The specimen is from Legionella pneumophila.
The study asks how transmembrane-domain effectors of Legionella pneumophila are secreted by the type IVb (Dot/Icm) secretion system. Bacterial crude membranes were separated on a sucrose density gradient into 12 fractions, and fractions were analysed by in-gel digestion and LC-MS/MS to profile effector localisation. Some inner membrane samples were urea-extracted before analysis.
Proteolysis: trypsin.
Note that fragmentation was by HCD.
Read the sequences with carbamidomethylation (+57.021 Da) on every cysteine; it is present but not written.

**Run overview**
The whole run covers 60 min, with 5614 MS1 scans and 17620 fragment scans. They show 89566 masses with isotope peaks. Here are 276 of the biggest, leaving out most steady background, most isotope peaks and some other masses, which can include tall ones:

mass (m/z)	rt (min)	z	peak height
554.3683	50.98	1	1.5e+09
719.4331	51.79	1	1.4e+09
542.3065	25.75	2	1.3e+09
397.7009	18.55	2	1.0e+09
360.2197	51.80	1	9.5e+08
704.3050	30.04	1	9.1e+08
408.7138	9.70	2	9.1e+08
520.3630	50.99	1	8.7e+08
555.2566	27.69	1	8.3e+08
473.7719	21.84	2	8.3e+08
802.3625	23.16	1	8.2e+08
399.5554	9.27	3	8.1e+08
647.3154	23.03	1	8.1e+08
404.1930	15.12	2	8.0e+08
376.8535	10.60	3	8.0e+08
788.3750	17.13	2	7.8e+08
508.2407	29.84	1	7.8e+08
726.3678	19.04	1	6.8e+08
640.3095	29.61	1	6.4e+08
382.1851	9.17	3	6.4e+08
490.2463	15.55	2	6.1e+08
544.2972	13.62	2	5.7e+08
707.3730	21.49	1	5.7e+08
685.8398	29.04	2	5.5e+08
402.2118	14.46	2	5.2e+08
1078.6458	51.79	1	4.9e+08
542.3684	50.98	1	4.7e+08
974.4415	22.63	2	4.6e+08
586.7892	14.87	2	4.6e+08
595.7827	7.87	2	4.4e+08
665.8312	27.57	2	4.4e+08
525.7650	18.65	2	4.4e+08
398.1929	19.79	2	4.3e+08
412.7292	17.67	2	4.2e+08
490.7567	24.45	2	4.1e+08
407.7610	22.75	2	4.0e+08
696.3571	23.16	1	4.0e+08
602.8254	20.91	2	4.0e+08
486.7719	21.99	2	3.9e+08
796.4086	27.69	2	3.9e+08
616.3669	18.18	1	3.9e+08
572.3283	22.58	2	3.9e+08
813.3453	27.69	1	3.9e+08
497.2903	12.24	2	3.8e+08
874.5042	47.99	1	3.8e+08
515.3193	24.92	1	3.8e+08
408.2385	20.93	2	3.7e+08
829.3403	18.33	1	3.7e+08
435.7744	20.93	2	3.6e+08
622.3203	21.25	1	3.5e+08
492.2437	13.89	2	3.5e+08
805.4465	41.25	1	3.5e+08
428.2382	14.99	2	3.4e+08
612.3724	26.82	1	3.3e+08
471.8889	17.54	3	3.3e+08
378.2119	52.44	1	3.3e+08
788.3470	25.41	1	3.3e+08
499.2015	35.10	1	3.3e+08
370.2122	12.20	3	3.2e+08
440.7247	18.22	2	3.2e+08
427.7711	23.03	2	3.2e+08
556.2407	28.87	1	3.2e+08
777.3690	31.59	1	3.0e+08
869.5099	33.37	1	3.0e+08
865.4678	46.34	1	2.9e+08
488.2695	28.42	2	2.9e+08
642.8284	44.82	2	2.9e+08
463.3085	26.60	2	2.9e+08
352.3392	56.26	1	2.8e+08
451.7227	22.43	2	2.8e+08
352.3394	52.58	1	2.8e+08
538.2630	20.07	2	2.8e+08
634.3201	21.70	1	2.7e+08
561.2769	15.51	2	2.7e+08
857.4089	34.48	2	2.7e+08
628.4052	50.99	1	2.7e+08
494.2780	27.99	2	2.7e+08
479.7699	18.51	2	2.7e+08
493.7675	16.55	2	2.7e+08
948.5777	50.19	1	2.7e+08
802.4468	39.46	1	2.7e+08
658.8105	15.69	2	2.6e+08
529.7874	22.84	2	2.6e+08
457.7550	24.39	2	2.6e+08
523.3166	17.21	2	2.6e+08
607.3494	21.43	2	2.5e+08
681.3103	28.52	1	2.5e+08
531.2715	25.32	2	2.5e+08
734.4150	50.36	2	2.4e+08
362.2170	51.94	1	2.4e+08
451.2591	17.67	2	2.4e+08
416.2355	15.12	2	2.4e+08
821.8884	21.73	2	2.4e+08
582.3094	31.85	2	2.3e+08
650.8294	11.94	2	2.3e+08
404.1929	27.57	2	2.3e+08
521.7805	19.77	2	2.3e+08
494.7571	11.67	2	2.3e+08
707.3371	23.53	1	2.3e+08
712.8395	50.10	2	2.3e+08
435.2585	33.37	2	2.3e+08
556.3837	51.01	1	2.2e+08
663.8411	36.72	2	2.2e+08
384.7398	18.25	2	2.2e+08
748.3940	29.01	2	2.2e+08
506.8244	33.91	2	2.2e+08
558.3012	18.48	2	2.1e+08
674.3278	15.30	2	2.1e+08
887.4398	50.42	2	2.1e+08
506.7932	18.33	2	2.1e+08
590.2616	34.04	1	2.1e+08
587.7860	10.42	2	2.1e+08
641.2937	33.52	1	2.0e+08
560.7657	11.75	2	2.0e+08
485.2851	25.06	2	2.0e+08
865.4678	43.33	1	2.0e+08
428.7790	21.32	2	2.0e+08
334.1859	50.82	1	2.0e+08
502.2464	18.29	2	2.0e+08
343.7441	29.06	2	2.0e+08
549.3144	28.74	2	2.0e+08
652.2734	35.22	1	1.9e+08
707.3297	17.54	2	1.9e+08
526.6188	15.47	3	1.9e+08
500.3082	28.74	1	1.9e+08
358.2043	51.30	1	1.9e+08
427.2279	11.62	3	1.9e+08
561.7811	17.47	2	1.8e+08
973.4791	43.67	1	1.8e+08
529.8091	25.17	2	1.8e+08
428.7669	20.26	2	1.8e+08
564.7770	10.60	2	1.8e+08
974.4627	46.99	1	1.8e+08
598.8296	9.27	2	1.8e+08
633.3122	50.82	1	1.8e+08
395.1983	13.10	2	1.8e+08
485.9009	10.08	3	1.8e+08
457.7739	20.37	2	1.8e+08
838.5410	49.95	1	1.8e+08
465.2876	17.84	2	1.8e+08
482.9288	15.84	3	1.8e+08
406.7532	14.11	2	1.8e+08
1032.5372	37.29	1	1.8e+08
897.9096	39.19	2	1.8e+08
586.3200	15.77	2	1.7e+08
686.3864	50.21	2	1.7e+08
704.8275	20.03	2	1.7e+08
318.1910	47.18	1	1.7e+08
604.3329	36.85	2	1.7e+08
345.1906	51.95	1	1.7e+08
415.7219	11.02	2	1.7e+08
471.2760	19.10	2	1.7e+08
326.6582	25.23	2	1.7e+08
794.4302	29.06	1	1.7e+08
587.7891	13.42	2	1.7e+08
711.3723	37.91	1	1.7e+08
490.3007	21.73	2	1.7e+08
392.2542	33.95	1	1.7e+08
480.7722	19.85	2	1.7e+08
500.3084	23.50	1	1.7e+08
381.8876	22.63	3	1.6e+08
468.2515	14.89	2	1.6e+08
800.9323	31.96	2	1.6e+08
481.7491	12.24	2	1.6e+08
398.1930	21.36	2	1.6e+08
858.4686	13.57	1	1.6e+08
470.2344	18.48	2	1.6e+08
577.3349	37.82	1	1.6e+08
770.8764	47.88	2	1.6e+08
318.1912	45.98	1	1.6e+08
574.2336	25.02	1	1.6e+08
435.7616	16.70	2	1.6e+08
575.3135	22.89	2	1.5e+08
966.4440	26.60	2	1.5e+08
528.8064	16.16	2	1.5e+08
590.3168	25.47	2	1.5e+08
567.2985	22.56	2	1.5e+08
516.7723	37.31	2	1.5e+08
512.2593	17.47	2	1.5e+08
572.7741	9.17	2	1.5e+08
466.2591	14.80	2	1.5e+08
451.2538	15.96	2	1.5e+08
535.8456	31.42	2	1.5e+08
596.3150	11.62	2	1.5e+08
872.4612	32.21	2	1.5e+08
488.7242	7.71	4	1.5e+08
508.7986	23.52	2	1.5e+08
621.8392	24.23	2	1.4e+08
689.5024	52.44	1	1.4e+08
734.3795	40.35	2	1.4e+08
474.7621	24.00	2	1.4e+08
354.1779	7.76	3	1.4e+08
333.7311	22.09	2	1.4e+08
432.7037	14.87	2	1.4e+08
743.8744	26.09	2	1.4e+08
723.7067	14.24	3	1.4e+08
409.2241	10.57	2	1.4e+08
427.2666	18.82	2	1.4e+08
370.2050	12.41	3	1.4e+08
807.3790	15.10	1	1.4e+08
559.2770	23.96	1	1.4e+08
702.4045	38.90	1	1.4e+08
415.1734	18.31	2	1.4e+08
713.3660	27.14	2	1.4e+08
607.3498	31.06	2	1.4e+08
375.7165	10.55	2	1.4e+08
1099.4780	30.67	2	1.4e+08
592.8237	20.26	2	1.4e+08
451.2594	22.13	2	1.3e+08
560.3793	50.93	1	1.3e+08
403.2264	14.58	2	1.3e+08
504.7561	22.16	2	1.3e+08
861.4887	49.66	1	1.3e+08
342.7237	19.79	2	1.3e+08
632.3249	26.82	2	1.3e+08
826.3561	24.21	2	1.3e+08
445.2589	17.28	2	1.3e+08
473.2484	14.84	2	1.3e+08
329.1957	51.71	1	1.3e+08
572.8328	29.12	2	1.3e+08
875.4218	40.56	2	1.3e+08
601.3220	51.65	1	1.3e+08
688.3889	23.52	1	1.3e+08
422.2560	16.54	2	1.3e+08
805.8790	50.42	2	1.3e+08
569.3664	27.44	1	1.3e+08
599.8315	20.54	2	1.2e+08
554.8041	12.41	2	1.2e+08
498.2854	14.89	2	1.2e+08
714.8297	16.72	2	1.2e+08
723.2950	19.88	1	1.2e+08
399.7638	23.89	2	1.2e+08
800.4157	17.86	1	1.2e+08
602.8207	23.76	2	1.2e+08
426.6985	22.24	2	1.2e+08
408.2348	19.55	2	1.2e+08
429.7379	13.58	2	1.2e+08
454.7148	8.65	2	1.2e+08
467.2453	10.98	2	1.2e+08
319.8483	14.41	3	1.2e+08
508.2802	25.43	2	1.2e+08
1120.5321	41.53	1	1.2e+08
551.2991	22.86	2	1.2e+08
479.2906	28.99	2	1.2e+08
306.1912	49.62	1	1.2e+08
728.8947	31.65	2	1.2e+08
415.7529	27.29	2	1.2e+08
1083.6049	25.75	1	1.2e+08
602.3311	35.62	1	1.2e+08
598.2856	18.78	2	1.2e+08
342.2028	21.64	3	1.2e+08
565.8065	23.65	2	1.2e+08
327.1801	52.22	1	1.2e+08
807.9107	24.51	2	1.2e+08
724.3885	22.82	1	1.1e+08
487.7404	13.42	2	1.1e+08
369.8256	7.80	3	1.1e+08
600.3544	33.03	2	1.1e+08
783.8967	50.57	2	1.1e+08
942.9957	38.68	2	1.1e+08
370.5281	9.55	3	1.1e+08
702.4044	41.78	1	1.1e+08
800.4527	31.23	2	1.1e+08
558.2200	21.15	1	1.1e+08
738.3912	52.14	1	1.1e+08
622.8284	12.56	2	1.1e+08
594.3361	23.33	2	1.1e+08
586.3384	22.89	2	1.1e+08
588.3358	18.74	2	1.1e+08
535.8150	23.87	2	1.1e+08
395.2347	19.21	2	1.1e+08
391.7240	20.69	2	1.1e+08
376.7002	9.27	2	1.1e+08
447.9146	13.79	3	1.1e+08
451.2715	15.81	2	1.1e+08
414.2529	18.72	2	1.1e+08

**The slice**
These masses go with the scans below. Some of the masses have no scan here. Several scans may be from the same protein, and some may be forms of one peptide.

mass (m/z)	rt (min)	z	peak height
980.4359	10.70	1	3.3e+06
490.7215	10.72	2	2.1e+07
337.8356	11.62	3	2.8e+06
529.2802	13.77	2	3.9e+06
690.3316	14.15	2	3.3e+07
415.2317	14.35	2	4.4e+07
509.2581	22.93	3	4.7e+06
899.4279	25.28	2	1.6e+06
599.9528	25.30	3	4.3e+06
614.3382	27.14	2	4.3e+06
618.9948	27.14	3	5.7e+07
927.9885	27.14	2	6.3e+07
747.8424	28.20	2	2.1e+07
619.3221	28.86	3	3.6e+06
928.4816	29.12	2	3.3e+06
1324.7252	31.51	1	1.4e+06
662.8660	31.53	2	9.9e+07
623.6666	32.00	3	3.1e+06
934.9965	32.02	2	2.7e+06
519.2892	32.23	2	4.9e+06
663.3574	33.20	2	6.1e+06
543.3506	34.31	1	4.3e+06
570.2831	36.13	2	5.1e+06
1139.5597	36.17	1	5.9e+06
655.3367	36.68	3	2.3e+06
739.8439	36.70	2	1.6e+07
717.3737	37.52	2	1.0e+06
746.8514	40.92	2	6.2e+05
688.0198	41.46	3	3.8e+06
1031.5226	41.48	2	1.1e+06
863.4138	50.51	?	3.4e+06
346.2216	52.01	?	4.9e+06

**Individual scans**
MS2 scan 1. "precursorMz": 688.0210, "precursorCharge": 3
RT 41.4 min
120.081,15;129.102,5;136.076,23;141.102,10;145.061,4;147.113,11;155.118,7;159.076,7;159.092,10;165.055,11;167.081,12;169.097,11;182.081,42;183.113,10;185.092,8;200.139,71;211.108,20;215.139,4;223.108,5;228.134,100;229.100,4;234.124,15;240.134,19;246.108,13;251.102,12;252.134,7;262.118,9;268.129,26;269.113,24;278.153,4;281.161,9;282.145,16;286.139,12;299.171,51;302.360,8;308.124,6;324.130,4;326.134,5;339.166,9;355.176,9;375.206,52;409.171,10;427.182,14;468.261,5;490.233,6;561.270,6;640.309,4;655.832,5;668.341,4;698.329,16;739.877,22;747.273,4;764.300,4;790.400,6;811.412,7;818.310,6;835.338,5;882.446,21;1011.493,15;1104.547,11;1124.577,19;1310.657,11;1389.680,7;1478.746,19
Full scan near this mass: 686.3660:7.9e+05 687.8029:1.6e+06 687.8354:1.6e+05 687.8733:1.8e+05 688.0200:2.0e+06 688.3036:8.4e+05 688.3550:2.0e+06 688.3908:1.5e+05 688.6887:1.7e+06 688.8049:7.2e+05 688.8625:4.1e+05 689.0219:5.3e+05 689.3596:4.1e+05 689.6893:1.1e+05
Peak identities: 129.102 (y1-H2O); 141.102 (internal-AP-CO); 147.113 (y1); 159.092 (imm W); 167.081 (internal-PS-H2O); 169.097 (internal-AP); 185.092 (internal-PS); 200.139 (a2); 211.108 (b2-NH3); 228.134 (b2); 229.100 (internal-PM); 268.129 (internal-PST-H2O); 278.153 (y2); 281.161 (b3-H2O); 282.145 (b3-NH3); 286.139 (internal-PST); 299.171 (b3); 324.130 (internal-HAD); 355.176 (internal-PAW); 375.206 (y3); 468.261 (internal-PAWL); 490.233 (y4); 561.270 (y5); 640.309 (internal-PSTPAW); 655.832 (y11++); 668.341 (internal-PAWLEA); 698.329 (y6); 739.877 (y13++); 790.400 (y14++); 811.412 (y7); 882.446 (y8); 1011.493 (y9); 1124.577 (y10); 1310.657 (y11); 1478.746 (y13)
Peptide call: NLAPSTPAWLEAIHADPMK
Estimated confidence: confident, 99%
Source protein: Protein translocase subunit SecD (secD, A0A128WSD9)

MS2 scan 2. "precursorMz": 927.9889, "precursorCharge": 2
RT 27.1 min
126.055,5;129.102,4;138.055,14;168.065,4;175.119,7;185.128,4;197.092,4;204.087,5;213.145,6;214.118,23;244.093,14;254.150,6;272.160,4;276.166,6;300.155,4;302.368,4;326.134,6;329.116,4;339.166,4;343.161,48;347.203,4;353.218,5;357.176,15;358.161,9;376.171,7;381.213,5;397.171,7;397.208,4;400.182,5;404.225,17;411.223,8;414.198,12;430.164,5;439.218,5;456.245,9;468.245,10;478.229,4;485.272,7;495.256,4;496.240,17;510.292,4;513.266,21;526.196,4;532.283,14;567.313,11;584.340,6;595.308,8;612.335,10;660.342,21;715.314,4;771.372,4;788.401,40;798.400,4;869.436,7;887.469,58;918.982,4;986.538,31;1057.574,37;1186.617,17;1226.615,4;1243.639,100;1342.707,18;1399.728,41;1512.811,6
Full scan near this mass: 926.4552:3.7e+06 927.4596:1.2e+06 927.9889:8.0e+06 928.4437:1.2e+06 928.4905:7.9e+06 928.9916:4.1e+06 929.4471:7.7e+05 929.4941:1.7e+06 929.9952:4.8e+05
Peak identities: 175.119 (y1); 197.092 (b2-NH3); 214.118 (b2); 244.093 (internal-NE); 276.166 (y2); 300.155 (internal-ELG); 326.134 (b3-NH3); 339.166 (internal-NEL-H2O); 343.161 (b3); 347.203 (y3); 357.176 (internal-NEL); 404.225 (y4); 414.198 (internal-NELG); 439.218 (b4-NH3); 456.245 (b4); 485.272 (a5); 495.256 (b5-H2O); 496.240 (b5-NH3); 513.266 (b5); 532.283 (y5); 584.340 (a6); 595.308 (b6-NH3); 612.335 (b6); 660.342 (y6); 771.372 (y7-NH3); 788.401 (y7); 798.400 (b8); 869.436 (b9); 887.469 (y8); 918.982 (precursor-H2O++); 986.538 (y9); 1057.574 (y10); 1186.617 (y11); 1226.615 (y12-NH3); 1243.639 (y12); 1342.707 (y13); 1399.728 (y14); 1512.811 (y15)
Peptide call: VNELGVGEAVVQQQGATR
Estimated confidence: confident, 98%
Source protein: Protein translocase subunit SecD (secD, A0A128WSD9)

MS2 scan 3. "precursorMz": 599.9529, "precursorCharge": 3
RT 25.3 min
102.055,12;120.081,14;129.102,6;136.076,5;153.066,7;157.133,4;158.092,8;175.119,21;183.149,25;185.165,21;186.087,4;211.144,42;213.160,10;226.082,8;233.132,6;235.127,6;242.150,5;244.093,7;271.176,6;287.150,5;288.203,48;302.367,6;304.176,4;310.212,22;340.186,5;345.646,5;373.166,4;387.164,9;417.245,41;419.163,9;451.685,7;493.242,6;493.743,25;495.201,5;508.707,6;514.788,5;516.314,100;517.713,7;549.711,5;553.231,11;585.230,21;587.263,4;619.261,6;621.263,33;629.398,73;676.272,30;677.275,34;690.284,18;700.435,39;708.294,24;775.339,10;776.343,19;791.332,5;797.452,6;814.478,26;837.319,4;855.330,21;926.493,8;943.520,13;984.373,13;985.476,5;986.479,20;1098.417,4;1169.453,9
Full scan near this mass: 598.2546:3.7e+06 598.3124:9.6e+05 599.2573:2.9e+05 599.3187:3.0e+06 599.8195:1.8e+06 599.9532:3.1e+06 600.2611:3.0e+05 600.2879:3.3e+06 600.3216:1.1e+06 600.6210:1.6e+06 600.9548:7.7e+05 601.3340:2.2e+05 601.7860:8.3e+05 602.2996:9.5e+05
Peak identities: 102.055 (imm E); 120.081 (imm F); 158.092 (y1-NH3); 175.119 (y1); 185.165 (internal-LV-CO); 186.087 (internal-NA); 213.160 (internal-LV); 226.082 (internal-EN-H2O); 244.093 (internal-EN); 271.176 (y2-NH3); 287.150 (b2-NH3); 288.203 (y2); 304.176 (b2); 345.646 (b6-H2O++); 417.245 (y3); 419.163 (b7-H2O++); 516.314 (y4); 549.711 (b9++); 585.230 (b10++); 621.263 (b5); 629.398 (y5); 690.284 (b6-H2O); 700.435 (y6); 708.294 (b6); 791.332 (b7-CH4SO); 797.452 (y7-NH3); 814.478 (y7); 837.319 (b7-H2O); 855.330 (b7); 926.493 (y8-NH3); 943.520 (y8); 984.373 (b8); 1098.417 (b9); 1169.453 (b10)
Peptide call: FRDSDSM(ox)ENALVELR
Estimated confidence: confident, 99%
Source protein: Protein translocase subunit SecD (secD, A0A128WSD9)

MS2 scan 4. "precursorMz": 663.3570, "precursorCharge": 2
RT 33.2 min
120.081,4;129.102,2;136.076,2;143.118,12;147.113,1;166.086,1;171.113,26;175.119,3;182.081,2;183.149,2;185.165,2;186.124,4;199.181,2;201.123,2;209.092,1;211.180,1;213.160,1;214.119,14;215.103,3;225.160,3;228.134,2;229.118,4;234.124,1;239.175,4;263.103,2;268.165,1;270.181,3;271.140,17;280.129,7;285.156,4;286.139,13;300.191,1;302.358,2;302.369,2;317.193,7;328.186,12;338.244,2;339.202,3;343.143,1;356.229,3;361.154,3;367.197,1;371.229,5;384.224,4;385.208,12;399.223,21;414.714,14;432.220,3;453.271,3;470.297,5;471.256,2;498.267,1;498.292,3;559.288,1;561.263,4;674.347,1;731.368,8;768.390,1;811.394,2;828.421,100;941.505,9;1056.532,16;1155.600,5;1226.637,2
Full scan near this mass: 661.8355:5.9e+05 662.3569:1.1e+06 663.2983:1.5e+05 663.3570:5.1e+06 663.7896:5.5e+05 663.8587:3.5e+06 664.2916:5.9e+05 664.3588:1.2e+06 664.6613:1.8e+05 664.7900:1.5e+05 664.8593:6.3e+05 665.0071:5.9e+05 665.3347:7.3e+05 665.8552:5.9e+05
Peak identities: 143.118 (a2); 171.113 (b2); 175.119 (y1); 201.123 (internal-DL-CO); 215.103 (internal-VD); 229.118 (internal-DL); 268.165 (internal-LPG); 270.181 (b3); 286.139 (internal-AVD); 317.193 (y3); 328.186 (internal-VDL); 367.197 (b4-H2O); 385.208 (b4); 399.223 (internal-AVDL); 414.714 (y8++); 432.220 (y4); 470.297 (a5); 471.256 (y9++); 498.292 (b5); 561.263 (y5); 674.347 (y6); 731.368 (y7); 811.394 (y8-NH3); 828.421 (y8); 941.505 (y9); 1056.532 (y10); 1155.600 (y11); 1226.637 (y12)
Peptide call: VAVDLPGIQ(deam)DAAR
Estimated confidence: confident, 99%
Source protein: Protein translocase subunit SecD (secD, A0A128WSD9)

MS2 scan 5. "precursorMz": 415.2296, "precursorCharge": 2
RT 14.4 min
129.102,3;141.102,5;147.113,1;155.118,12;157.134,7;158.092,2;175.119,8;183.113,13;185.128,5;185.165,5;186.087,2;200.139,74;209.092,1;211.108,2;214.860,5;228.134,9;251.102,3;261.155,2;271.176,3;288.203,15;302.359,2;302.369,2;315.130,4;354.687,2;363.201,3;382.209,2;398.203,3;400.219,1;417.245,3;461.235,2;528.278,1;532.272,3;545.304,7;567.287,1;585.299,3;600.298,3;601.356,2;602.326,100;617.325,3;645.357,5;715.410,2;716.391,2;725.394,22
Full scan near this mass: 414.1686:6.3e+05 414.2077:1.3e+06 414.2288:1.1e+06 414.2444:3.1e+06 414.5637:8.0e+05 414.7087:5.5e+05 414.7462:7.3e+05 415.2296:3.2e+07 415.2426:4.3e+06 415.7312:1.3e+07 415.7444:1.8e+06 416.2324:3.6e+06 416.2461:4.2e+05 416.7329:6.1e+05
Peak identities: 158.092 (y1-NH3); 175.119 (y1); 186.087 (internal-GQ); 200.139 (a2); 211.108 (b2-NH3); 228.134 (b2); 271.176 (y2-NH3); 288.203 (y2); 315.130 (internal-GQE); 400.219 (y3-NH3); 417.245 (y3); 528.278 (y4-NH3); 545.304 (y4); 585.299 (y5-NH3); 602.326 (y5); 715.410 (y6)
Peptide call: NIGQELR
Estimated confidence: confident, 99%
Source protein: Protein translocase subunit SecD (secD, A0A128WSD9)

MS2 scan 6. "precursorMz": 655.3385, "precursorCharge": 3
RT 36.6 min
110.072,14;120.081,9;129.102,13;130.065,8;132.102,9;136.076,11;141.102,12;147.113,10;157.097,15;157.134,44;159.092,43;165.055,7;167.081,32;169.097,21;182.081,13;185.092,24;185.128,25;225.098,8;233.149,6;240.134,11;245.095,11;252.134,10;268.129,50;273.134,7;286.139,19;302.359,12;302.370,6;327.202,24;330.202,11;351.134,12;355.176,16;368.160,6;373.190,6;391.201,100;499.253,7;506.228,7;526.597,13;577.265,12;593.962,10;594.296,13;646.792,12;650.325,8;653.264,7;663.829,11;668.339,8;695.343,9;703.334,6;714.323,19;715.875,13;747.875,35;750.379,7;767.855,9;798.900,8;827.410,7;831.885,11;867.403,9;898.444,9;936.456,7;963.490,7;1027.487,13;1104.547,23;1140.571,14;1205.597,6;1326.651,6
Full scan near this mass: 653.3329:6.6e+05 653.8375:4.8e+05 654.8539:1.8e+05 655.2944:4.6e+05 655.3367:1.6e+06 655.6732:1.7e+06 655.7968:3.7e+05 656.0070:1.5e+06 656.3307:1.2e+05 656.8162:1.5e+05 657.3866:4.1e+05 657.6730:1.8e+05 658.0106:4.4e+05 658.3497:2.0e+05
Peak identities: 110.072 (imm H); 129.102 (y1-H2O); 147.113 (y1); 157.134 (a2); 159.092 (imm W); 185.128 (b2); 268.129 (internal-PST-H2O); 286.139 (internal-PST); 327.202 (y3-CH4SO); 355.176 (internal-PAW); 373.190 (y3-H2O); 391.201 (y3); 506.228 (y4); 577.265 (y5); 593.962 (y16+++); 594.296 (y16+++ 13C); 650.325 (y6-CH4SO); 663.829 (y11++); 668.339 (internal-PAWLEA); 714.323 (y6); 715.875 (y13-CH4SO++); 747.875 (y13++); 827.410 (y7); 898.444 (y8); 963.490 (y9-CH4SO); 1027.487 (y9); 1140.571 (y10); 1326.651 (y11)
Peptide call: LAPSTPAWLEAIHADPM(ox)K
Estimated confidence: confident, 99%
Source protein: Protein translocase subunit SecD (secD, A0A128WSD9)

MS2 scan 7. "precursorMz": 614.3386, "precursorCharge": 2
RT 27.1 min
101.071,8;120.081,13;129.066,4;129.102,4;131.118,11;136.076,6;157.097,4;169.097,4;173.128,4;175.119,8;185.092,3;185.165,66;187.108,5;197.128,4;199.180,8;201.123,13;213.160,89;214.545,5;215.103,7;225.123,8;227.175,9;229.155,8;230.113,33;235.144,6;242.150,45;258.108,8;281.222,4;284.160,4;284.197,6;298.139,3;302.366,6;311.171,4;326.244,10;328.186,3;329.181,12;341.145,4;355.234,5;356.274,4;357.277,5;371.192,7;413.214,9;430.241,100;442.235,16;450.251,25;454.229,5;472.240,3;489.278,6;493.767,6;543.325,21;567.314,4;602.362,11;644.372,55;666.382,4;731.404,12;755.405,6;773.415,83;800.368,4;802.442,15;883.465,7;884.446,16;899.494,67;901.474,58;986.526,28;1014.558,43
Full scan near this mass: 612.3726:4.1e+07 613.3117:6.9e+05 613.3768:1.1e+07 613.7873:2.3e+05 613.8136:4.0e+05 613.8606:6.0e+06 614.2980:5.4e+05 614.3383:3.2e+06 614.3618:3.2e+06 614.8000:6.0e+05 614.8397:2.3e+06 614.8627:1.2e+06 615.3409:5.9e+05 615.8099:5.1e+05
Peak identities: 101.071 (a2); 129.066 (b2); 175.119 (y1); 242.150 (b3); 298.139 (internal-PAE); 311.171 (b4-H2O); 329.181 (b4); 450.251 (y8++); 489.278 (y4); 493.767 (y9++); 602.362 (y5); 731.404 (y6); 802.442 (y7); 899.494 (y8); 986.526 (y9)
Peptide call: GAISPAELNSIR
Estimated confidence: confident, 99%
Source protein: Protein translocase subunit SecD (secD, A0A128WSD9)

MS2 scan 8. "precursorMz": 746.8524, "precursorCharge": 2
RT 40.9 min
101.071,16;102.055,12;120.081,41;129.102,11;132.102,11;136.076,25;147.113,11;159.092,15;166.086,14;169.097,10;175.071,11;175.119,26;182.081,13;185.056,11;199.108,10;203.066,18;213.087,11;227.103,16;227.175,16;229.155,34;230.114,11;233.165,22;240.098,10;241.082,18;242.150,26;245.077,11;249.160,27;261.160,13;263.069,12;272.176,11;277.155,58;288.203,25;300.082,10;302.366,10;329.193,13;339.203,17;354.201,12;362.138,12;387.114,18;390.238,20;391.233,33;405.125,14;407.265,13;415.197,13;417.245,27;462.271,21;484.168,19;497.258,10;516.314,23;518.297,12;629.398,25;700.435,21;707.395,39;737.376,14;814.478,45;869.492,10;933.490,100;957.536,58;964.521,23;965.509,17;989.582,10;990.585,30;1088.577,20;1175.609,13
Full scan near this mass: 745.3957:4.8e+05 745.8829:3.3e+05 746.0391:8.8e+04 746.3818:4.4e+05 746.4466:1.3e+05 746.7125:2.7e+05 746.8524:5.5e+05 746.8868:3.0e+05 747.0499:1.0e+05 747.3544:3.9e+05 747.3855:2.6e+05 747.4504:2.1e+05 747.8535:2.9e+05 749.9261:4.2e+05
Compared with scan 3, this peptide measures about 305.15 Da lighter. Shared peaks include that scan's y1, y2, y3, y4, y5, y6 and y7.
Peak identities: 102.055 (imm E); 175.071 (a2); 175.119 (y1); 185.056 (b2-H2O); 203.066 (b2); 288.203 (y2); 300.082 (b3-H2O); 362.138 (internal-SME(me)); 387.114 (b4-H2O); 405.125 (b4); 417.245 (y3); 516.314 (y4); 629.398 (y5); 700.435 (y6); 814.478 (y7); 957.536 (y8); 1088.577 (y9); 1175.609 (y10)
Peptide call: DSDSME(me)NALVELR
Estimated confidence: probable, 90%
Source protein: Protein translocase subunit SecD (secD, A0A128WSD9)

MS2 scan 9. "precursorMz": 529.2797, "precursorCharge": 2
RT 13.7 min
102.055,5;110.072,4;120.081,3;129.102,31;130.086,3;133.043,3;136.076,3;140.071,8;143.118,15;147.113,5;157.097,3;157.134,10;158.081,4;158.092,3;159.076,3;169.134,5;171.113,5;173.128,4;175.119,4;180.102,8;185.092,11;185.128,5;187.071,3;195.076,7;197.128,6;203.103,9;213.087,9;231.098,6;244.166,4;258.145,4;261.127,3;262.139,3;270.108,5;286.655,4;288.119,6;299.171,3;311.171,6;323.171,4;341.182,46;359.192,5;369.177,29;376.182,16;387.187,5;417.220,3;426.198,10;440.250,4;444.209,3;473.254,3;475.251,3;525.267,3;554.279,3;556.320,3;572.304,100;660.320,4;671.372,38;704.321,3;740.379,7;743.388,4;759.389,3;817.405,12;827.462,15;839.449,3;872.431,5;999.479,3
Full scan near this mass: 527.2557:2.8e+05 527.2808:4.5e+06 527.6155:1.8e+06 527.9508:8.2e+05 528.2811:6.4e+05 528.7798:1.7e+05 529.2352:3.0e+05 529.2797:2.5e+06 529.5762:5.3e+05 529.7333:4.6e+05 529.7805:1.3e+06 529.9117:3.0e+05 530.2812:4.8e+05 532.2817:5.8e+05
Peak identities: 102.055 (a1); 129.102 (y1-H2O); 130.086 (y1-NH3); 147.113 (y1); 157.097 (internal-GV); 159.076 (internal-TG); 169.134 (internal-VP-CO); 197.128 (internal-VP); 203.103 (a2); 213.087 (b2-H2O); 231.098 (b2); 258.145 (internal-TGV); 262.139 (y2); 270.108 (b3-H2O); 286.655 (y5++); 288.119 (b3); 311.171 (internal-PVN); 359.192 (a4); 369.177 (b4-H2O); 376.182 (y3); 387.187 (b4); 426.198 (internal-PVND); 475.251 (y4); 572.304 (y5); 671.372 (y6); 827.462 (y8)
Peptide call: Q(deam)TGVVPVNDK
Estimated confidence: confident, 99%
Source protein: Protein translocase subunit SecD (secD, A0A128WSD9)

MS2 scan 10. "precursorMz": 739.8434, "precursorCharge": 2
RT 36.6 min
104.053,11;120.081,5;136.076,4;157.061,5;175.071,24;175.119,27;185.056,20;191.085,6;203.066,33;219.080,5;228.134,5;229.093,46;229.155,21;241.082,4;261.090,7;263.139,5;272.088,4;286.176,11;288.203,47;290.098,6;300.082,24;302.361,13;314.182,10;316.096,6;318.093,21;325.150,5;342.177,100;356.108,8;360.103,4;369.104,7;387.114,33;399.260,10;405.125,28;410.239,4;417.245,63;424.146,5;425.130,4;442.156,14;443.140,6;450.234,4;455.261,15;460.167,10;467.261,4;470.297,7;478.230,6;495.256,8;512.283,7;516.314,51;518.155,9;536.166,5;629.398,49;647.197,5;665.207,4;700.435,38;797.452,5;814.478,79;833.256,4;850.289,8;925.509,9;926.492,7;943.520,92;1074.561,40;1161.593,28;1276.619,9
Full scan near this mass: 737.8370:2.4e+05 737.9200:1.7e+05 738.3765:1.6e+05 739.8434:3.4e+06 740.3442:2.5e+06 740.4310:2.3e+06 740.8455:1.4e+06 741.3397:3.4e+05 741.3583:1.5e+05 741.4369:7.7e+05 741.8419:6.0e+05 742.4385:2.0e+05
Relative to scan 8, the neutral mass is about 14.02 Da lighter. Shared peaks include scan 8's b4, y1, y2, y3, y4, y5, y6 and y7. Shifted by that mass: scan 8's y8 to 943.520, y9 to 1074.561, y10 to 1161.593.
Peak identities: 104.053 (imm M); 175.071 (a2); 175.119 (y1); 185.056 (b2-H2O); 191.085 (internal-SM-CO); 203.066 (b2); 219.080 (internal-SM); 261.090 (internal-ME); 288.203 (y2); 290.098 (a3); 300.082 (b3-H2O); 318.093 (b3); 387.114 (b4-H2O); 405.125 (b4); 417.245 (y3); 516.314 (y4); 518.155 (b5-H2O); 536.166 (b5); 629.398 (y5); 647.197 (b6-H2O); 665.207 (b6); 700.435 (y6); 797.452 (y7-NH3); 814.478 (y7); 833.256 (b8-NH3); 850.289 (b8); 925.509 (y8-H2O); 926.492 (y8-NH3); 943.520 (y8); 1074.561 (y9); 1161.593 (y10); 1276.619 (y11)
Peptide call: DSDSMENALVELR
Estimated confidence: confident, 99%
Source protein: Protein translocase subunit SecD (secD, A0A128WSD9)

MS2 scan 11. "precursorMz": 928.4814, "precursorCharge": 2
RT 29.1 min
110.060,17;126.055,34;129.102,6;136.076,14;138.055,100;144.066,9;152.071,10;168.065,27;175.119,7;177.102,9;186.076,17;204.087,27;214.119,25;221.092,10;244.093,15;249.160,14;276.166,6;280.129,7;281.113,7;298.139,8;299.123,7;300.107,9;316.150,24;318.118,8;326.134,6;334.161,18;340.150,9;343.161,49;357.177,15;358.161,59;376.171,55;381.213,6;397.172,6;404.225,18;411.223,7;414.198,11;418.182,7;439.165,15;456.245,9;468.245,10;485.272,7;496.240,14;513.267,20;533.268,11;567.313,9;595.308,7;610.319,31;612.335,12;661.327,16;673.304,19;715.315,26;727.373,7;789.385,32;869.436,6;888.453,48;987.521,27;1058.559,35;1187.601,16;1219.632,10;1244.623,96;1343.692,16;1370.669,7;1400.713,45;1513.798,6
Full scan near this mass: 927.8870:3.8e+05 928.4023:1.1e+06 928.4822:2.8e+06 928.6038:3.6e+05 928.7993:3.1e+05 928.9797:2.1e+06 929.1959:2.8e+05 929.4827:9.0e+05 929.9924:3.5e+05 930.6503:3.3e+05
Relative to scan 2, the neutral mass is about 0.99 Da heavier. Shared peaks include that scan's b3, b4, b5, b6, b9, y1, y2 and y4. Moved by the same mass: that scan's y5 to 533.268, y6 to 661.327, y7 to 789.385, y8 to 888.453, y9 to 987.521.
Peak identities: 175.119 (y1); 214.119 (b2); 244.093 (internal-NE); 276.166 (y2); 326.134 (b3-NH3); 343.161 (b3); 357.177 (internal-NEL); 404.225 (y4); 414.198 (internal-NELG); 456.245 (b4); 485.272 (a5); 496.240 (b5-NH3); 513.267 (b5); 533.268 (y5); 595.308 (b6-NH3); 612.335 (b6); 661.327 (y6); 789.385 (y7); 869.436 (b9); 888.453 (y8); 987.521 (y9); 1058.559 (y10); 1187.601 (y11); 1244.623 (y12); 1343.692 (y13); 1400.713 (y14); 1513.798 (y15)
Peptide call: VNELGVGEAVVQQQ(deam)GATR
Estimated confidence: probable, 95%
Source protein: Protein translocase subunit SecD (secD, A0A128WSD9)

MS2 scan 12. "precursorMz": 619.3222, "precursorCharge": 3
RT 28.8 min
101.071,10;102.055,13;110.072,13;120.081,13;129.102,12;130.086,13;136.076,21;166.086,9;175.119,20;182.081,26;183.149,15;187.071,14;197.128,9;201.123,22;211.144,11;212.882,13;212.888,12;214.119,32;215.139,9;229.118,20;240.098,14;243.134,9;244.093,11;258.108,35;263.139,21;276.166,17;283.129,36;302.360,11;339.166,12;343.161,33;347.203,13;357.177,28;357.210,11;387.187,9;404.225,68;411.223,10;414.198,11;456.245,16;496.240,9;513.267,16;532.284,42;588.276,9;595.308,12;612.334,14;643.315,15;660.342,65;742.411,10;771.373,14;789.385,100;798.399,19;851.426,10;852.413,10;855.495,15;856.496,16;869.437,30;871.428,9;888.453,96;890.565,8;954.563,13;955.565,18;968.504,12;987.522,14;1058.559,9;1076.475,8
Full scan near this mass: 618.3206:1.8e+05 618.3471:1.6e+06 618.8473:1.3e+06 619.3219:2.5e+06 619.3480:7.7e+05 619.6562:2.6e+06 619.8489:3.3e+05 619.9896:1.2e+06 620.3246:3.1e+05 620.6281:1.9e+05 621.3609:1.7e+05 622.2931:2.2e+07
The same neutral mass as scan 11, in a different charge state and at about the same time. A modification may sit on another residue here, which would move the fragments between the two sites. Recurring here: that scan's b9, y1, y2, y4, y7, y8, y9 and y10.
Peak identities: 101.071 (imm Q); 102.055 (imm E); 175.119 (y1); 187.071 (internal-GE); 201.123 (internal-VQ(deam)-CO); 214.119 (b2); 215.139 (internal-EL-CO); 229.118 (internal-VQ(deam)); 243.134 (internal-EL); 244.093 (internal-NE); 258.108 (internal-Q(deam)Q); 276.166 (y2); 339.166 (internal-NEL-H2O); 343.161 (b3); 347.203 (y3); 357.177 (internal-NEL); 404.225 (y4); 414.198 (internal-NELG); 456.245 (b4); 496.240 (b5-NH3); 513.267 (b5); 532.284 (y5); 595.308 (b6-NH3); 612.334 (b6); 643.315 (y6-NH3); 660.342 (y6); 771.373 (y7-H2O); 789.385 (y7); 798.399 (b8); 851.426 (b9-H2O); 852.413 (b9-NH3); 869.437 (b9); 871.428 (y8-NH3); 888.453 (y8); 968.504 (b10); 987.522 (y9); 1058.559 (y10)
Peptide call: VNELGVGEAVVQ(deam)QQGATR
Estimated confidence: confident, 99%
Source protein: Protein translocase subunit SecD (secD, A0A128WSD9)

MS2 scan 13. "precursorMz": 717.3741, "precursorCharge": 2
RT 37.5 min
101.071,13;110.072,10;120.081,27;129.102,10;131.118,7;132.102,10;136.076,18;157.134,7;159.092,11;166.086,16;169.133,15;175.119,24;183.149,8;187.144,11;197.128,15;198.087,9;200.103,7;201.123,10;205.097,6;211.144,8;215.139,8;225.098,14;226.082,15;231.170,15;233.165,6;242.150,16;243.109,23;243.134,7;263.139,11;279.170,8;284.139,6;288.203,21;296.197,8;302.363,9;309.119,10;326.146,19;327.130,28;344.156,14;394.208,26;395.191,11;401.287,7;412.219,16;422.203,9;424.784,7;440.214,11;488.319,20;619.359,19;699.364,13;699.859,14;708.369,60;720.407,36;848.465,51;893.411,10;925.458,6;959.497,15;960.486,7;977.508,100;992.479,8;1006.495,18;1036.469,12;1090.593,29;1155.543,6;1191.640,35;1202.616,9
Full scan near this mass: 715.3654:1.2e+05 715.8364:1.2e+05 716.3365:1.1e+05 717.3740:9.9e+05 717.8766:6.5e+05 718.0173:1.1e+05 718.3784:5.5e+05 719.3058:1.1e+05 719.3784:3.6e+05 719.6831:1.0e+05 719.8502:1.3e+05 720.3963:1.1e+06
Peak identities: 101.071 (a1); 175.119 (y1); 187.144 (internal-TI-CO); 197.128 (internal-TI-H2O); 201.123 (internal-SI); 215.139 (internal-TI); 225.098 (b2-H2O); 226.082 (b2-NH3); 243.109 (b2); 243.134 (internal-IE); 288.203 (y2); 326.146 (b3-H2O); 327.130 (b3-NH3); 344.156 (b3); 401.287 (y3); 440.214 (b4-NH3); 488.319 (y4); 619.359 (y5); 708.369 (precursor-H2O++); 720.407 (y6); 848.465 (y7); 959.497 (y8-H2O); 960.486 (y8-NH3); 977.508 (y8); 1090.593 (y9); 1191.640 (y10)
Peptide call: QNTIEQTMSILR
Estimated confidence: confident, 99%
Source protein: Protein translocase subunit SecD (secD, A0A128WSD9)

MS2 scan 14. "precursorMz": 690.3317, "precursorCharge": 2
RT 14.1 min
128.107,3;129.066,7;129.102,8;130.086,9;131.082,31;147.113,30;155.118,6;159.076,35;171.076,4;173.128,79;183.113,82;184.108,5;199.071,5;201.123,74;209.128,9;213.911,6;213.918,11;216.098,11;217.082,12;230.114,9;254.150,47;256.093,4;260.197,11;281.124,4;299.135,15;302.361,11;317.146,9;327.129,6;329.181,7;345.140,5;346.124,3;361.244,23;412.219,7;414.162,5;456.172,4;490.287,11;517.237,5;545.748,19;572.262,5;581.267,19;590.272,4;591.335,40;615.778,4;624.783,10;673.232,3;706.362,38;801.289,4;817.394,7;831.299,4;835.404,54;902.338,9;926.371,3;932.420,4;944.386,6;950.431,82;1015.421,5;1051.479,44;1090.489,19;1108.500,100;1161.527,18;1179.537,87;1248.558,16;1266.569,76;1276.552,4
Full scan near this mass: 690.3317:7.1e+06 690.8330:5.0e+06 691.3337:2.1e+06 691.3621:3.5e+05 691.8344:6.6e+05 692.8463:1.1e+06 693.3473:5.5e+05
Peak identities: 129.066 (internal-AG); 129.102 (y1-H2O); 130.086 (y1-NH3); 131.082 (internal-SA-CO); 147.113 (y1); 159.076 (internal-SA); 173.128 (a2); 183.113 (b2-H2O); 199.071 (internal-TD-H2O); 201.123 (b2); 216.098 (internal-SAG); 217.082 (internal-TD); 230.114 (internal-AGT); 254.150 (b3-H2O); 260.197 (y2); 317.146 (internal-SAGT); 329.181 (b4); 345.140 (internal-AGTD); 346.124 (internal-TDE); 361.244 (y3); 412.219 (b5-H2O); 490.287 (y4); 517.237 (y9-H2O++); 545.748 (y10-H2O++); 581.267 (y11-H2O++); 590.272 (y11++); 591.335 (y5); 624.783 (y12-H2O++); 706.362 (y6); 817.394 (y7-H2O); 835.404 (y7); 932.420 (y8-H2O); 950.431 (y8); 1051.479 (y9); 1090.489 (y10-H2O); 1108.500 (y10); 1161.527 (y11-H2O); 1179.537 (y11); 1248.558 (y12-H2O); 1266.569 (y12)
Peptide call: ISAGTDEDTETIK
Estimated confidence: confident, 99%
Source protein: Protein translocase subunit SecD (secD, A0A128WSD9)

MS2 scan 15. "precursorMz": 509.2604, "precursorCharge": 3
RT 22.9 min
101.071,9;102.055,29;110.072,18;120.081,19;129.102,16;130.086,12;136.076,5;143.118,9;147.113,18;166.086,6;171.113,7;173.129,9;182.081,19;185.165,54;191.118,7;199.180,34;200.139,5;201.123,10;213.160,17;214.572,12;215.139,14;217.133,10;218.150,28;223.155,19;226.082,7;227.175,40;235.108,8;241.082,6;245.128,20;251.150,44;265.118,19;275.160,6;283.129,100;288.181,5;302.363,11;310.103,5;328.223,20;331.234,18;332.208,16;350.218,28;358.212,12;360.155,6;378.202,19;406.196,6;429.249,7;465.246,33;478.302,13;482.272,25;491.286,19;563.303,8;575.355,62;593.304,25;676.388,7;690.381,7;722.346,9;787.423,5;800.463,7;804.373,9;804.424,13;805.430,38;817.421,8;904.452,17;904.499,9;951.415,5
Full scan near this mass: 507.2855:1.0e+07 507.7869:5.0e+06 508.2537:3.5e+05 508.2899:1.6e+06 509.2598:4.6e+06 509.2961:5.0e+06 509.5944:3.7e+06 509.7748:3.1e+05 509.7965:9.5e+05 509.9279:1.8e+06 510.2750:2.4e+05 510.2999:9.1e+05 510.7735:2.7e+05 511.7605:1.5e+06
Peak identities: 101.071 (imm Q); 102.055 (imm E); 110.072 (imm H); 120.081 (imm F); 129.102 (y1-H2O); 130.086 (y1-NH3); 147.113 (y1); 200.139 (y2-H2O); 201.123 (y2-NH3); 218.150 (y2); 223.155 (a2); 251.150 (b2); 288.181 (y5++); 331.234 (y3); 332.208 (b3-H2O); 350.218 (b3); 358.212 (internal-PFI); 360.155 (internal-DPF); 429.249 (internal-PFIA); 465.246 (b4); 478.302 (y4); 575.355 (y5); 593.304 (b5); 690.381 (y6); 722.346 (b6); 804.424 (y7); 951.415 (b8)
Peptide call: HLVDQENDPFIAK
Estimated confidence: confident, 99%
Source protein: Protein translocase subunit SecD (secD, A0A128WSD9)

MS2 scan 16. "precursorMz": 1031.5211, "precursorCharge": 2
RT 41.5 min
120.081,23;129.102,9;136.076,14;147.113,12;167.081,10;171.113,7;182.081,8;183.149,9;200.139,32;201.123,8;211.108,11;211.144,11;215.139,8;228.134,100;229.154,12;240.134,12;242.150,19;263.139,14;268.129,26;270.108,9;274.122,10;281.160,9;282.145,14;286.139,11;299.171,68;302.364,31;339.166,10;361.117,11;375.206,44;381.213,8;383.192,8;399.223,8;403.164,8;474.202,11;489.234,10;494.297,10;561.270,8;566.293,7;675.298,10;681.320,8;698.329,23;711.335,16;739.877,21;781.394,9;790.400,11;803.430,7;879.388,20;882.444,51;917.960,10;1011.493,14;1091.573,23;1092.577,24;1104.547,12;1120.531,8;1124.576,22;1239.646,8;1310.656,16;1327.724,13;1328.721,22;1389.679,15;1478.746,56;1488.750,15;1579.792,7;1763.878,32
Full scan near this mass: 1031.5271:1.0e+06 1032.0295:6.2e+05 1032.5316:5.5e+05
The same neutral mass as scan 1, at another charge and at about the same time. Recurring here: that scan's y6, y8, y9, y10, y11, y13, y13++ and y14++.
Peak identities: 129.102 (y1-H2O); 147.113 (y1); 200.139 (a2); 211.108 (b2-NH3); 228.134 (b2); 268.129 (internal-PST-H2O); 281.160 (b3-H2O); 282.145 (b3-NH3); 286.139 (internal-PST); 299.171 (b3); 375.206 (y3); 383.192 (internal-PSTP); 561.270 (y5); 566.293 (b6-H2O); 698.329 (y6); 739.877 (y13++); 781.394 (y14-H2O++); 790.400 (y14++); 882.444 (y8); 917.960 (y17++); 1011.493 (y9); 1124.576 (y10); 1310.656 (y11); 1478.746 (y13); 1579.792 (y14); 1763.878 (y16)
Peptide call: NLAPSTPAWLEAIHADPMK
Estimated confidence: confident, 99%
Source protein: Protein translocase subunit SecD (secD, A0A128WSD9)

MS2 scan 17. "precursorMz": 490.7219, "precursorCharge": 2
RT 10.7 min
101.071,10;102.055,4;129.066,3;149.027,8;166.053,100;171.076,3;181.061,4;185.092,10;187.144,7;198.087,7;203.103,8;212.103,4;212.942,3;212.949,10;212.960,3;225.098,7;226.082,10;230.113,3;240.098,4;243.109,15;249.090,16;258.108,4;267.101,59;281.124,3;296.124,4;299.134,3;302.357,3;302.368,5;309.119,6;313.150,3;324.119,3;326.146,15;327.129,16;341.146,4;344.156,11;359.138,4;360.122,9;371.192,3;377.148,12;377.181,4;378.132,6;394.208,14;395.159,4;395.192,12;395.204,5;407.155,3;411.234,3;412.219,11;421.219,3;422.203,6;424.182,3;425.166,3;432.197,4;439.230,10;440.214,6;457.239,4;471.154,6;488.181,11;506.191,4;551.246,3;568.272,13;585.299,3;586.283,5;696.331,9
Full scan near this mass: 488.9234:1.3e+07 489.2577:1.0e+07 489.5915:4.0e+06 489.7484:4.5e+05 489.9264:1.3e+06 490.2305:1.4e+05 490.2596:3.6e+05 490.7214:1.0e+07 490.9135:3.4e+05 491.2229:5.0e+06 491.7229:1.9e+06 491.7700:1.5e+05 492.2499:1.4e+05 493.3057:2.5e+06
Against scan 13, this peptide measures about 453.30 Da lighter. The peaks in common include scan 13's b2 and b3. Shifted by that mass: scan 13's y5 to 166.053 (y1 here), y6 to 267.101 (y2 here), y7 to 395.159 (y3 here).
Peak identities: 101.071 (a1); 102.055 (imm E); 166.053 (y1); 203.103 (y2-CH4SO); 212.103 (internal-QT-H2O); 225.098 (b2-H2O); 226.082 (b2-NH3); 230.113 (internal-QT); 240.098 (internal-EQ-H2O); 243.109 (b2); 249.090 (y2-H2O); 258.108 (internal-EQ); 267.101 (y2); 326.146 (b3-H2O); 327.129 (b3-NH3); 344.156 (b3); 371.192 (internal-IEQ); 377.148 (y3-H2O); 378.132 (y3-NH3); 395.159 (y3); 439.230 (b4-H2O); 440.214 (b4-NH3); 457.239 (b4); 506.191 (y4-H2O); 568.272 (b5-H2O); 586.283 (b5); 696.331 (b6-H2O)
Peptide call: QNTIEQTM(ox)
Estimated confidence: confident, 99%
Source protein: Protein translocase subunit SecD (secD, A0A128WSD9)

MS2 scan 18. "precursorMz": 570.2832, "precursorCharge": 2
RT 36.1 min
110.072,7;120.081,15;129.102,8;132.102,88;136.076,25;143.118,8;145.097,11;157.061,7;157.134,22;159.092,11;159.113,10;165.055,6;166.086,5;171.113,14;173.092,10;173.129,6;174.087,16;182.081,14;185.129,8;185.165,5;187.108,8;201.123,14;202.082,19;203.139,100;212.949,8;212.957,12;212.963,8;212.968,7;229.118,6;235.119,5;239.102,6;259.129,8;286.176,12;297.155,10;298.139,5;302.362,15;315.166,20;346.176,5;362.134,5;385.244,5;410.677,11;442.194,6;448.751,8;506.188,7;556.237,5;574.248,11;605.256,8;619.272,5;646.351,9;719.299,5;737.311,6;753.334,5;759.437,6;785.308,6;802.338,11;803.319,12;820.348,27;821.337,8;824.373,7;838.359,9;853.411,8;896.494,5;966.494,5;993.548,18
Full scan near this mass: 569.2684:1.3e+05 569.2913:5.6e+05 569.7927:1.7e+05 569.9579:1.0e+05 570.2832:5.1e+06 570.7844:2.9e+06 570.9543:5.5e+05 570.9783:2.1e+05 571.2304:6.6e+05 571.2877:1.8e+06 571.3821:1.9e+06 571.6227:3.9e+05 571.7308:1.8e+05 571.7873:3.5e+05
Peak identities: 132.102 (y1); 136.076 (imm Y); 143.118 (internal-LG-CO); 171.113 (internal-LG); 173.129 (internal-SL-CO); 174.087 (a2); 185.129 (y2-H2O); 201.123 (internal-SL); 202.082 (b2); 203.139 (y2); 297.155 (b3-H2O); 298.139 (b3-NH3); 315.166 (b3); 385.244 (y4-H2O); 442.194 (b5-NH3); 556.237 (b6-H2O); 574.248 (b6); 719.299 (b7-H2O); 737.311 (b7); 820.348 (b8-H2O); 821.337 (b8-NH3); 838.359 (b8)
Peptide call: NSLGSDYTVAL
Estimated confidence: confident, 99%
Source protein: Protein translocase subunit SecD (secD, A0A128WSD9)

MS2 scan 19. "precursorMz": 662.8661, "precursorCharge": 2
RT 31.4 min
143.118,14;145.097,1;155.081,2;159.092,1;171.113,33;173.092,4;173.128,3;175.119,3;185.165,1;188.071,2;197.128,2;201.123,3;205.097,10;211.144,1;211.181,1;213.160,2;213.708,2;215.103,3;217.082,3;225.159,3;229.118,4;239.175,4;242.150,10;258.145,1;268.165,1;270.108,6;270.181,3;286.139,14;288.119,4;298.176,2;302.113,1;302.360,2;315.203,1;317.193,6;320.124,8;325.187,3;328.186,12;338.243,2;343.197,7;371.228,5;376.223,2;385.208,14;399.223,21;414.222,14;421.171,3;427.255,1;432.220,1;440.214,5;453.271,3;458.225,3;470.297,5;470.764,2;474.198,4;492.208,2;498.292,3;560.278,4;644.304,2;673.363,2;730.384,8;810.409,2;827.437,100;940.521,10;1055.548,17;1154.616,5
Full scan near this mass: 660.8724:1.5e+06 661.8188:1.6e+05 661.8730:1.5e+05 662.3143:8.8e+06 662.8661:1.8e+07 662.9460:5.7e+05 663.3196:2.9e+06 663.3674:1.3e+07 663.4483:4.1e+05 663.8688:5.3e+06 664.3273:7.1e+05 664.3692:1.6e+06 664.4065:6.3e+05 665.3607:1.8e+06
Relative to scan 4, this peptide measures about 0.98 Da lighter. Recurring here: scan 4's b2, b3, b4, b5, y1, y3 and y4. Shifted by that mass, divided by the ion's charge: scan 4's y5 to 560.278, y6 to 673.363, y7 to 730.384, y8 to 827.437, y8++ to 414.222.
Peak identities: 143.118 (a2); 155.081 (internal-PG); 171.113 (b2); 175.119 (y1); 201.123 (internal-DL-CO); 211.144 (internal-LP); 215.103 (internal-VD); 229.118 (internal-DL); 242.150 (internal-IQ); 268.165 (internal-LPG); 270.181 (b3); 286.139 (internal-AVD); 317.193 (y3); 328.186 (internal-VDL); 385.208 (b4); 399.223 (internal-AVDL); 414.222 (y8++); 432.220 (y4); 470.297 (a5); 470.764 (y9++); 498.292 (b5); 560.278 (y5); 673.363 (y6); 730.384 (y7); 810.409 (y8-NH3); 827.437 (y8); 940.521 (y9); 1055.548 (y10); 1154.616 (y11)
Peptide call: VAVDLPGIQDAAR
Estimated confidence: confident, 99%
Source protein: Protein translocase subunit SecD (secD, A0A128WSD9)

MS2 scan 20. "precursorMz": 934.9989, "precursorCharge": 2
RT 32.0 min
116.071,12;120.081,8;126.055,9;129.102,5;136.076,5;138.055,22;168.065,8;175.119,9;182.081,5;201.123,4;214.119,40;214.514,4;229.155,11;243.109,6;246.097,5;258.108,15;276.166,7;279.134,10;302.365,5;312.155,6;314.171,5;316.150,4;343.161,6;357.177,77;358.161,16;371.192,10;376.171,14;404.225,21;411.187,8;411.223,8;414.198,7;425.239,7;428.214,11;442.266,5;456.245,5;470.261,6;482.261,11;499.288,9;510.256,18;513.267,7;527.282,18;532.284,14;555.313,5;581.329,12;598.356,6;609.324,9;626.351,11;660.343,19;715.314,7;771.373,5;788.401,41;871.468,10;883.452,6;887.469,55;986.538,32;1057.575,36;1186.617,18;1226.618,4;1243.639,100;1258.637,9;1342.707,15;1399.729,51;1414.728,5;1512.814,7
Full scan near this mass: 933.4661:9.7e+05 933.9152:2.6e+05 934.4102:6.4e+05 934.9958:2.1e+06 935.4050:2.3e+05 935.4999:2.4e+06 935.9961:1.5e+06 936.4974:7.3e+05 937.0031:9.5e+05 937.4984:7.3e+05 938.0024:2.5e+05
Compared with scan 2, the neutral mass is about 14.02 Da heavier. Shared peaks include that scan's y8, y9, y10, y11, y12, y13, y14 and y15. Moved by the same mass: that scan's b3 to 357.177, b4 to 470.261, b5 to 527.282, b6 to 626.351, b9 to 883.452.
Peak identities: 175.119 (y1); 214.119 (b2); 258.108 (internal-NE(me)); 276.166 (y2); 314.171 (internal-E(me)LG); 343.161 (internal-GVGE); 357.177 (b3); 371.192 (internal-NE(me)L); 404.225 (y4); 428.214 (internal-NE(me)LG); 442.266 (a4); 470.261 (b4); 499.288 (a5); 510.256 (b5-NH3); 527.282 (b5); 532.284 (y5); 598.356 (a6); 609.324 (b6-NH3); 626.351 (b6); 660.343 (y6); 771.373 (y7-NH3); 788.401 (y7); 883.452 (b9); 887.469 (y8); 986.538 (y9); 1057.575 (y10); 1186.617 (y11); 1226.618 (y12-NH3); 1243.639 (y12); 1342.707 (y13); 1399.729 (y14); 1512.814 (y15)
Peptide call: VNE(me)LGVGEAVVQQQGATR
Estimated confidence: probable, 90%
Source protein: Protein translocase subunit SecD (secD, A0A128WSD9)

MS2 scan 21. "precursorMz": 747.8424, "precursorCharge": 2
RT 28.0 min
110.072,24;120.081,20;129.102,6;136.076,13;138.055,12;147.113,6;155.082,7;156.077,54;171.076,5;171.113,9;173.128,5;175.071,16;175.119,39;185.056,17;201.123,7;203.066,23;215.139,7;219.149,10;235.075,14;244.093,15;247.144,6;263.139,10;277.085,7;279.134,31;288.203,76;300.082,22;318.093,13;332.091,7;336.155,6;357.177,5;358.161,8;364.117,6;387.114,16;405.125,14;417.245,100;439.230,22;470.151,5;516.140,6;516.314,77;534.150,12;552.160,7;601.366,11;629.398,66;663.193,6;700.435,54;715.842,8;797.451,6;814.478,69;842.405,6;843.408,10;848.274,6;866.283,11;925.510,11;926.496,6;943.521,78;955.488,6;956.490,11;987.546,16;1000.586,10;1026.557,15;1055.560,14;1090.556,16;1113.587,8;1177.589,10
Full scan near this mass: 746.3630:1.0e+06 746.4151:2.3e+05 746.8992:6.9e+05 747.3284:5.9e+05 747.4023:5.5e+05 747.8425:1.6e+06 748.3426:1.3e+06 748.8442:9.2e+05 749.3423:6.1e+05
Relative to scan 10, this peptide measures about 16.00 Da heavier. Shared peaks include that scan's y1, y2, y3, y4, y5, y6, y7 and y8. Moved by the same mass: scan 10's b5 to 552.160, b8 to 866.283, y9 to 1090.556, y10 to 1177.589.
Peak identities: 175.071 (a2); 175.119 (y1); 185.056 (b2-H2O); 203.066 (b2); 235.075 (internal-SM(ox)); 244.093 (internal-EN); 277.085 (internal-M(ox)E); 288.203 (y2); 300.082 (b3-H2O); 318.093 (b3); 364.117 (internal-SM(ox)E); 387.114 (b4-H2O); 405.125 (b4); 417.245 (y3); 516.314 (y4); 534.150 (b5-H2O); 552.160 (b5); 629.398 (y5); 663.193 (b6-H2O); 700.435 (y6); 715.842 (precursor-CH4SO++); 797.451 (y7-NH3); 814.478 (y7); 848.274 (b8-H2O); 866.283 (b8); 925.510 (y8-H2O); 926.496 (y8-NH3); 943.521 (y8); 1026.557 (y9-CH4SO); 1090.556 (y9); 1113.587 (y10-CH4SO); 1177.589 (y10)
Peptide call: DSDSM(ox)ENALVELR
Estimated confidence: confident, 99%
Source protein: Protein translocase subunit SecD (secD, A0A128WSD9)

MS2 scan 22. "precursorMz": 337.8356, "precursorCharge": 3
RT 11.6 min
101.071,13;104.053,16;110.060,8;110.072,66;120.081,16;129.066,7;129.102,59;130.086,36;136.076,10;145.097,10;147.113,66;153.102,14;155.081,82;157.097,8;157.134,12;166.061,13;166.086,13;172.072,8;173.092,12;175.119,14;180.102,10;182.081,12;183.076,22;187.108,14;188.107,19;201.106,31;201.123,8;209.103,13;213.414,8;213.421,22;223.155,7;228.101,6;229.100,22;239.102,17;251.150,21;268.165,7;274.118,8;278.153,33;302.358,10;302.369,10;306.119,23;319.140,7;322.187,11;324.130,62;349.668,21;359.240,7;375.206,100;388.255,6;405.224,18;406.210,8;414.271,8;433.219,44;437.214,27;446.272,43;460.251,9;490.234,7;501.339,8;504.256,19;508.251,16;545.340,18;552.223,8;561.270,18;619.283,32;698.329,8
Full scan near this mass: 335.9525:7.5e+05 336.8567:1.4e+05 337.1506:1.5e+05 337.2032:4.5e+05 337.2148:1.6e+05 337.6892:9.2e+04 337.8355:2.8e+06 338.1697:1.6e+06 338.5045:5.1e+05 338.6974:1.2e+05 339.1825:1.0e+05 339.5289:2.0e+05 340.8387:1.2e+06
Relative to scan 16, the neutral mass is about 1050.54 Da lighter. The peaks in common include that scan's y1, y3, y5 and y6.
Peak identities: 104.053 (imm M); 110.072 (imm H); 129.102 (y1-H2O); 130.086 (y1-NH3); 147.113 (y1); 173.092 (a2); 183.076 (b2-H2O); 188.107 (y3++); 201.106 (internal-PM-CO); 209.103 (internal-HA); 223.155 (internal-IH-CO); 229.100 (internal-PM); 251.150 (internal-IH); 278.153 (y2); 322.187 (internal-AIH); 324.130 (internal-HAD); 349.668 (y6++); 375.206 (y3); 406.210 (y7++); 433.219 (b4-H2O); 437.214 (internal-IHAD); 490.234 (y4); 504.256 (b5-H2O); 561.270 (y5); 619.283 (b6-H2O); 698.329 (y6)
Peptide call: EAIHADPMK
Estimated confidence: confident, 99%
Source protein: Protein translocase subunit SecD (secD, A0A128WSD9)

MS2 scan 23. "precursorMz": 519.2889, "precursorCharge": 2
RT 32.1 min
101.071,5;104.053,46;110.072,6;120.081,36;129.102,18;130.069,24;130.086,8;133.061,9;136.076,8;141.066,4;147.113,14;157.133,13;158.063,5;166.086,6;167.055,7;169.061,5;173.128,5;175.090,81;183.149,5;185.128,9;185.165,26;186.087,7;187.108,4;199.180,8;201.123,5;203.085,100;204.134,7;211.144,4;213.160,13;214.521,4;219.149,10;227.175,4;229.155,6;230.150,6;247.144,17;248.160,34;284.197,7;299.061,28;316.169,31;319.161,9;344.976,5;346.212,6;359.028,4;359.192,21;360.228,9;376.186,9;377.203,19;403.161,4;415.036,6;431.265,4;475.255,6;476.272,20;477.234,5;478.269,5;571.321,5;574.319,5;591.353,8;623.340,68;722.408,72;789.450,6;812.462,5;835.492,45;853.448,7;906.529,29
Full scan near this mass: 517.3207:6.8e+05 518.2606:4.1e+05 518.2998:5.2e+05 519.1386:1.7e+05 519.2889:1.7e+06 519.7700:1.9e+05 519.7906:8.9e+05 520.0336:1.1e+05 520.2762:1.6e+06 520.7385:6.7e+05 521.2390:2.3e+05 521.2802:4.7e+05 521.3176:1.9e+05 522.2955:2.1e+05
Peak identities: 104.053 (imm M); 120.081 (imm F); 129.102 (y1-H2O); 130.086 (y1-NH3); 147.113 (y1); 157.133 (internal-AI-CO); 175.090 (a2); 185.128 (internal-AI); 185.165 (internal-IV-CO); 203.085 (b2); 213.160 (internal-IV); 219.149 (internal-VF-CO); 230.150 (y2-H2O); 247.144 (internal-VF); 248.160 (y2); 284.197 (internal-AIV); 316.169 (b3); 346.212 (internal-VFV); 359.192 (y3-H2O); 360.228 (internal-IVF); 376.186 (internal-FVE); 377.203 (y3); 431.265 (internal-AIVF); 475.255 (internal-VFVE); 476.272 (y4); 477.234 (internal-FVET); 623.340 (y5); 722.408 (y6); 835.492 (y7); 906.529 (y8)
Peptide call: MAIVFVETK
Estimated confidence: confident, 99%
Source protein: Protein translocase subunit SecD (secD, A0A128WSD9)

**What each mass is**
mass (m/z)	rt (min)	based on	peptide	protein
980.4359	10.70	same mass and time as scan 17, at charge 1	QNTIEQTM(ox)	secD
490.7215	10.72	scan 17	QNTIEQTM(ox)	secD
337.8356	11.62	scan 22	EAIHADPMK	secD
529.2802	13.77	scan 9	Q(deam)TGVVPVNDK	secD
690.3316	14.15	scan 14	ISAGTDEDTETIK	secD
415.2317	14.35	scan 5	NIGQELR	secD
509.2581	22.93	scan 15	HLVDQENDPFIAK	secD
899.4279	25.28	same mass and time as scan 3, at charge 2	FRDSDSM(ox)ENALVELR	secD
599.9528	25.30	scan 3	FRDSDSM(ox)ENALVELR	secD
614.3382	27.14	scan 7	GAISPAELNSIR	secD
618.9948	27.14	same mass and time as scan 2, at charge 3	VNELGVGEAVVQQQGATR	secD
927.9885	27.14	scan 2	VNELGVGEAVVQQQGATR	secD
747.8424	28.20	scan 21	DSDSM(ox)ENALVELR	secD
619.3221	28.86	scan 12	VNELGVGEAVVQ(deam)QQGATR	secD
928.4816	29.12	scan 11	VNELGVGEAVVQQQ(deam)GATR	secD
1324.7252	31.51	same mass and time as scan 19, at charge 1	VAVDLPGIQDAAR	secD
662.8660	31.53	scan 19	VAVDLPGIQDAAR	secD
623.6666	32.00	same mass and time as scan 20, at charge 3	VNE(me)LGVGEAVVQQQGATR	secD
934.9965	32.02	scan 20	VNE(me)LGVGEAVVQQQGATR	secD
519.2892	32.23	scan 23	MAIVFVETK	secD
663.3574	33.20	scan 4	VAVDLPGIQ(deam)DAAR	secD
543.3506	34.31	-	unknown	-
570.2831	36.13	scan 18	NSLGSDYTVAL	secD
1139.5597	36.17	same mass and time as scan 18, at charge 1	NSLGSDYTVAL	secD
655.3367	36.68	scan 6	LAPSTPAWLEAIHADPM(ox)K	secD
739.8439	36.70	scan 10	DSDSMENALVELR	secD
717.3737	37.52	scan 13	QNTIEQTMSILR	secD
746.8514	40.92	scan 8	DSDSME(me)NALVELR	secD
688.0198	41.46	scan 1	NLAPSTPAWLEAIHADPMK	secD
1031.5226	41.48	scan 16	NLAPSTPAWLEAIHADPMK	secD
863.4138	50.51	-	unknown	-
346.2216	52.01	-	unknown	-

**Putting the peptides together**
- Scans 1, 2, 3, 4, 5, 6, 7, 8, 9, 10, 11, 12, 13, 14, 15, 16, 17, 18, 19, 20, 21, 22 and 23: 16 peptides of Protein translocase subunit SecD (secD, A0A128WSD9). These scans cover residues 37-49, 92-121, 152-158, 179-193, 212-235, 238-268, 282-304 and 366-374 of its 618 residues.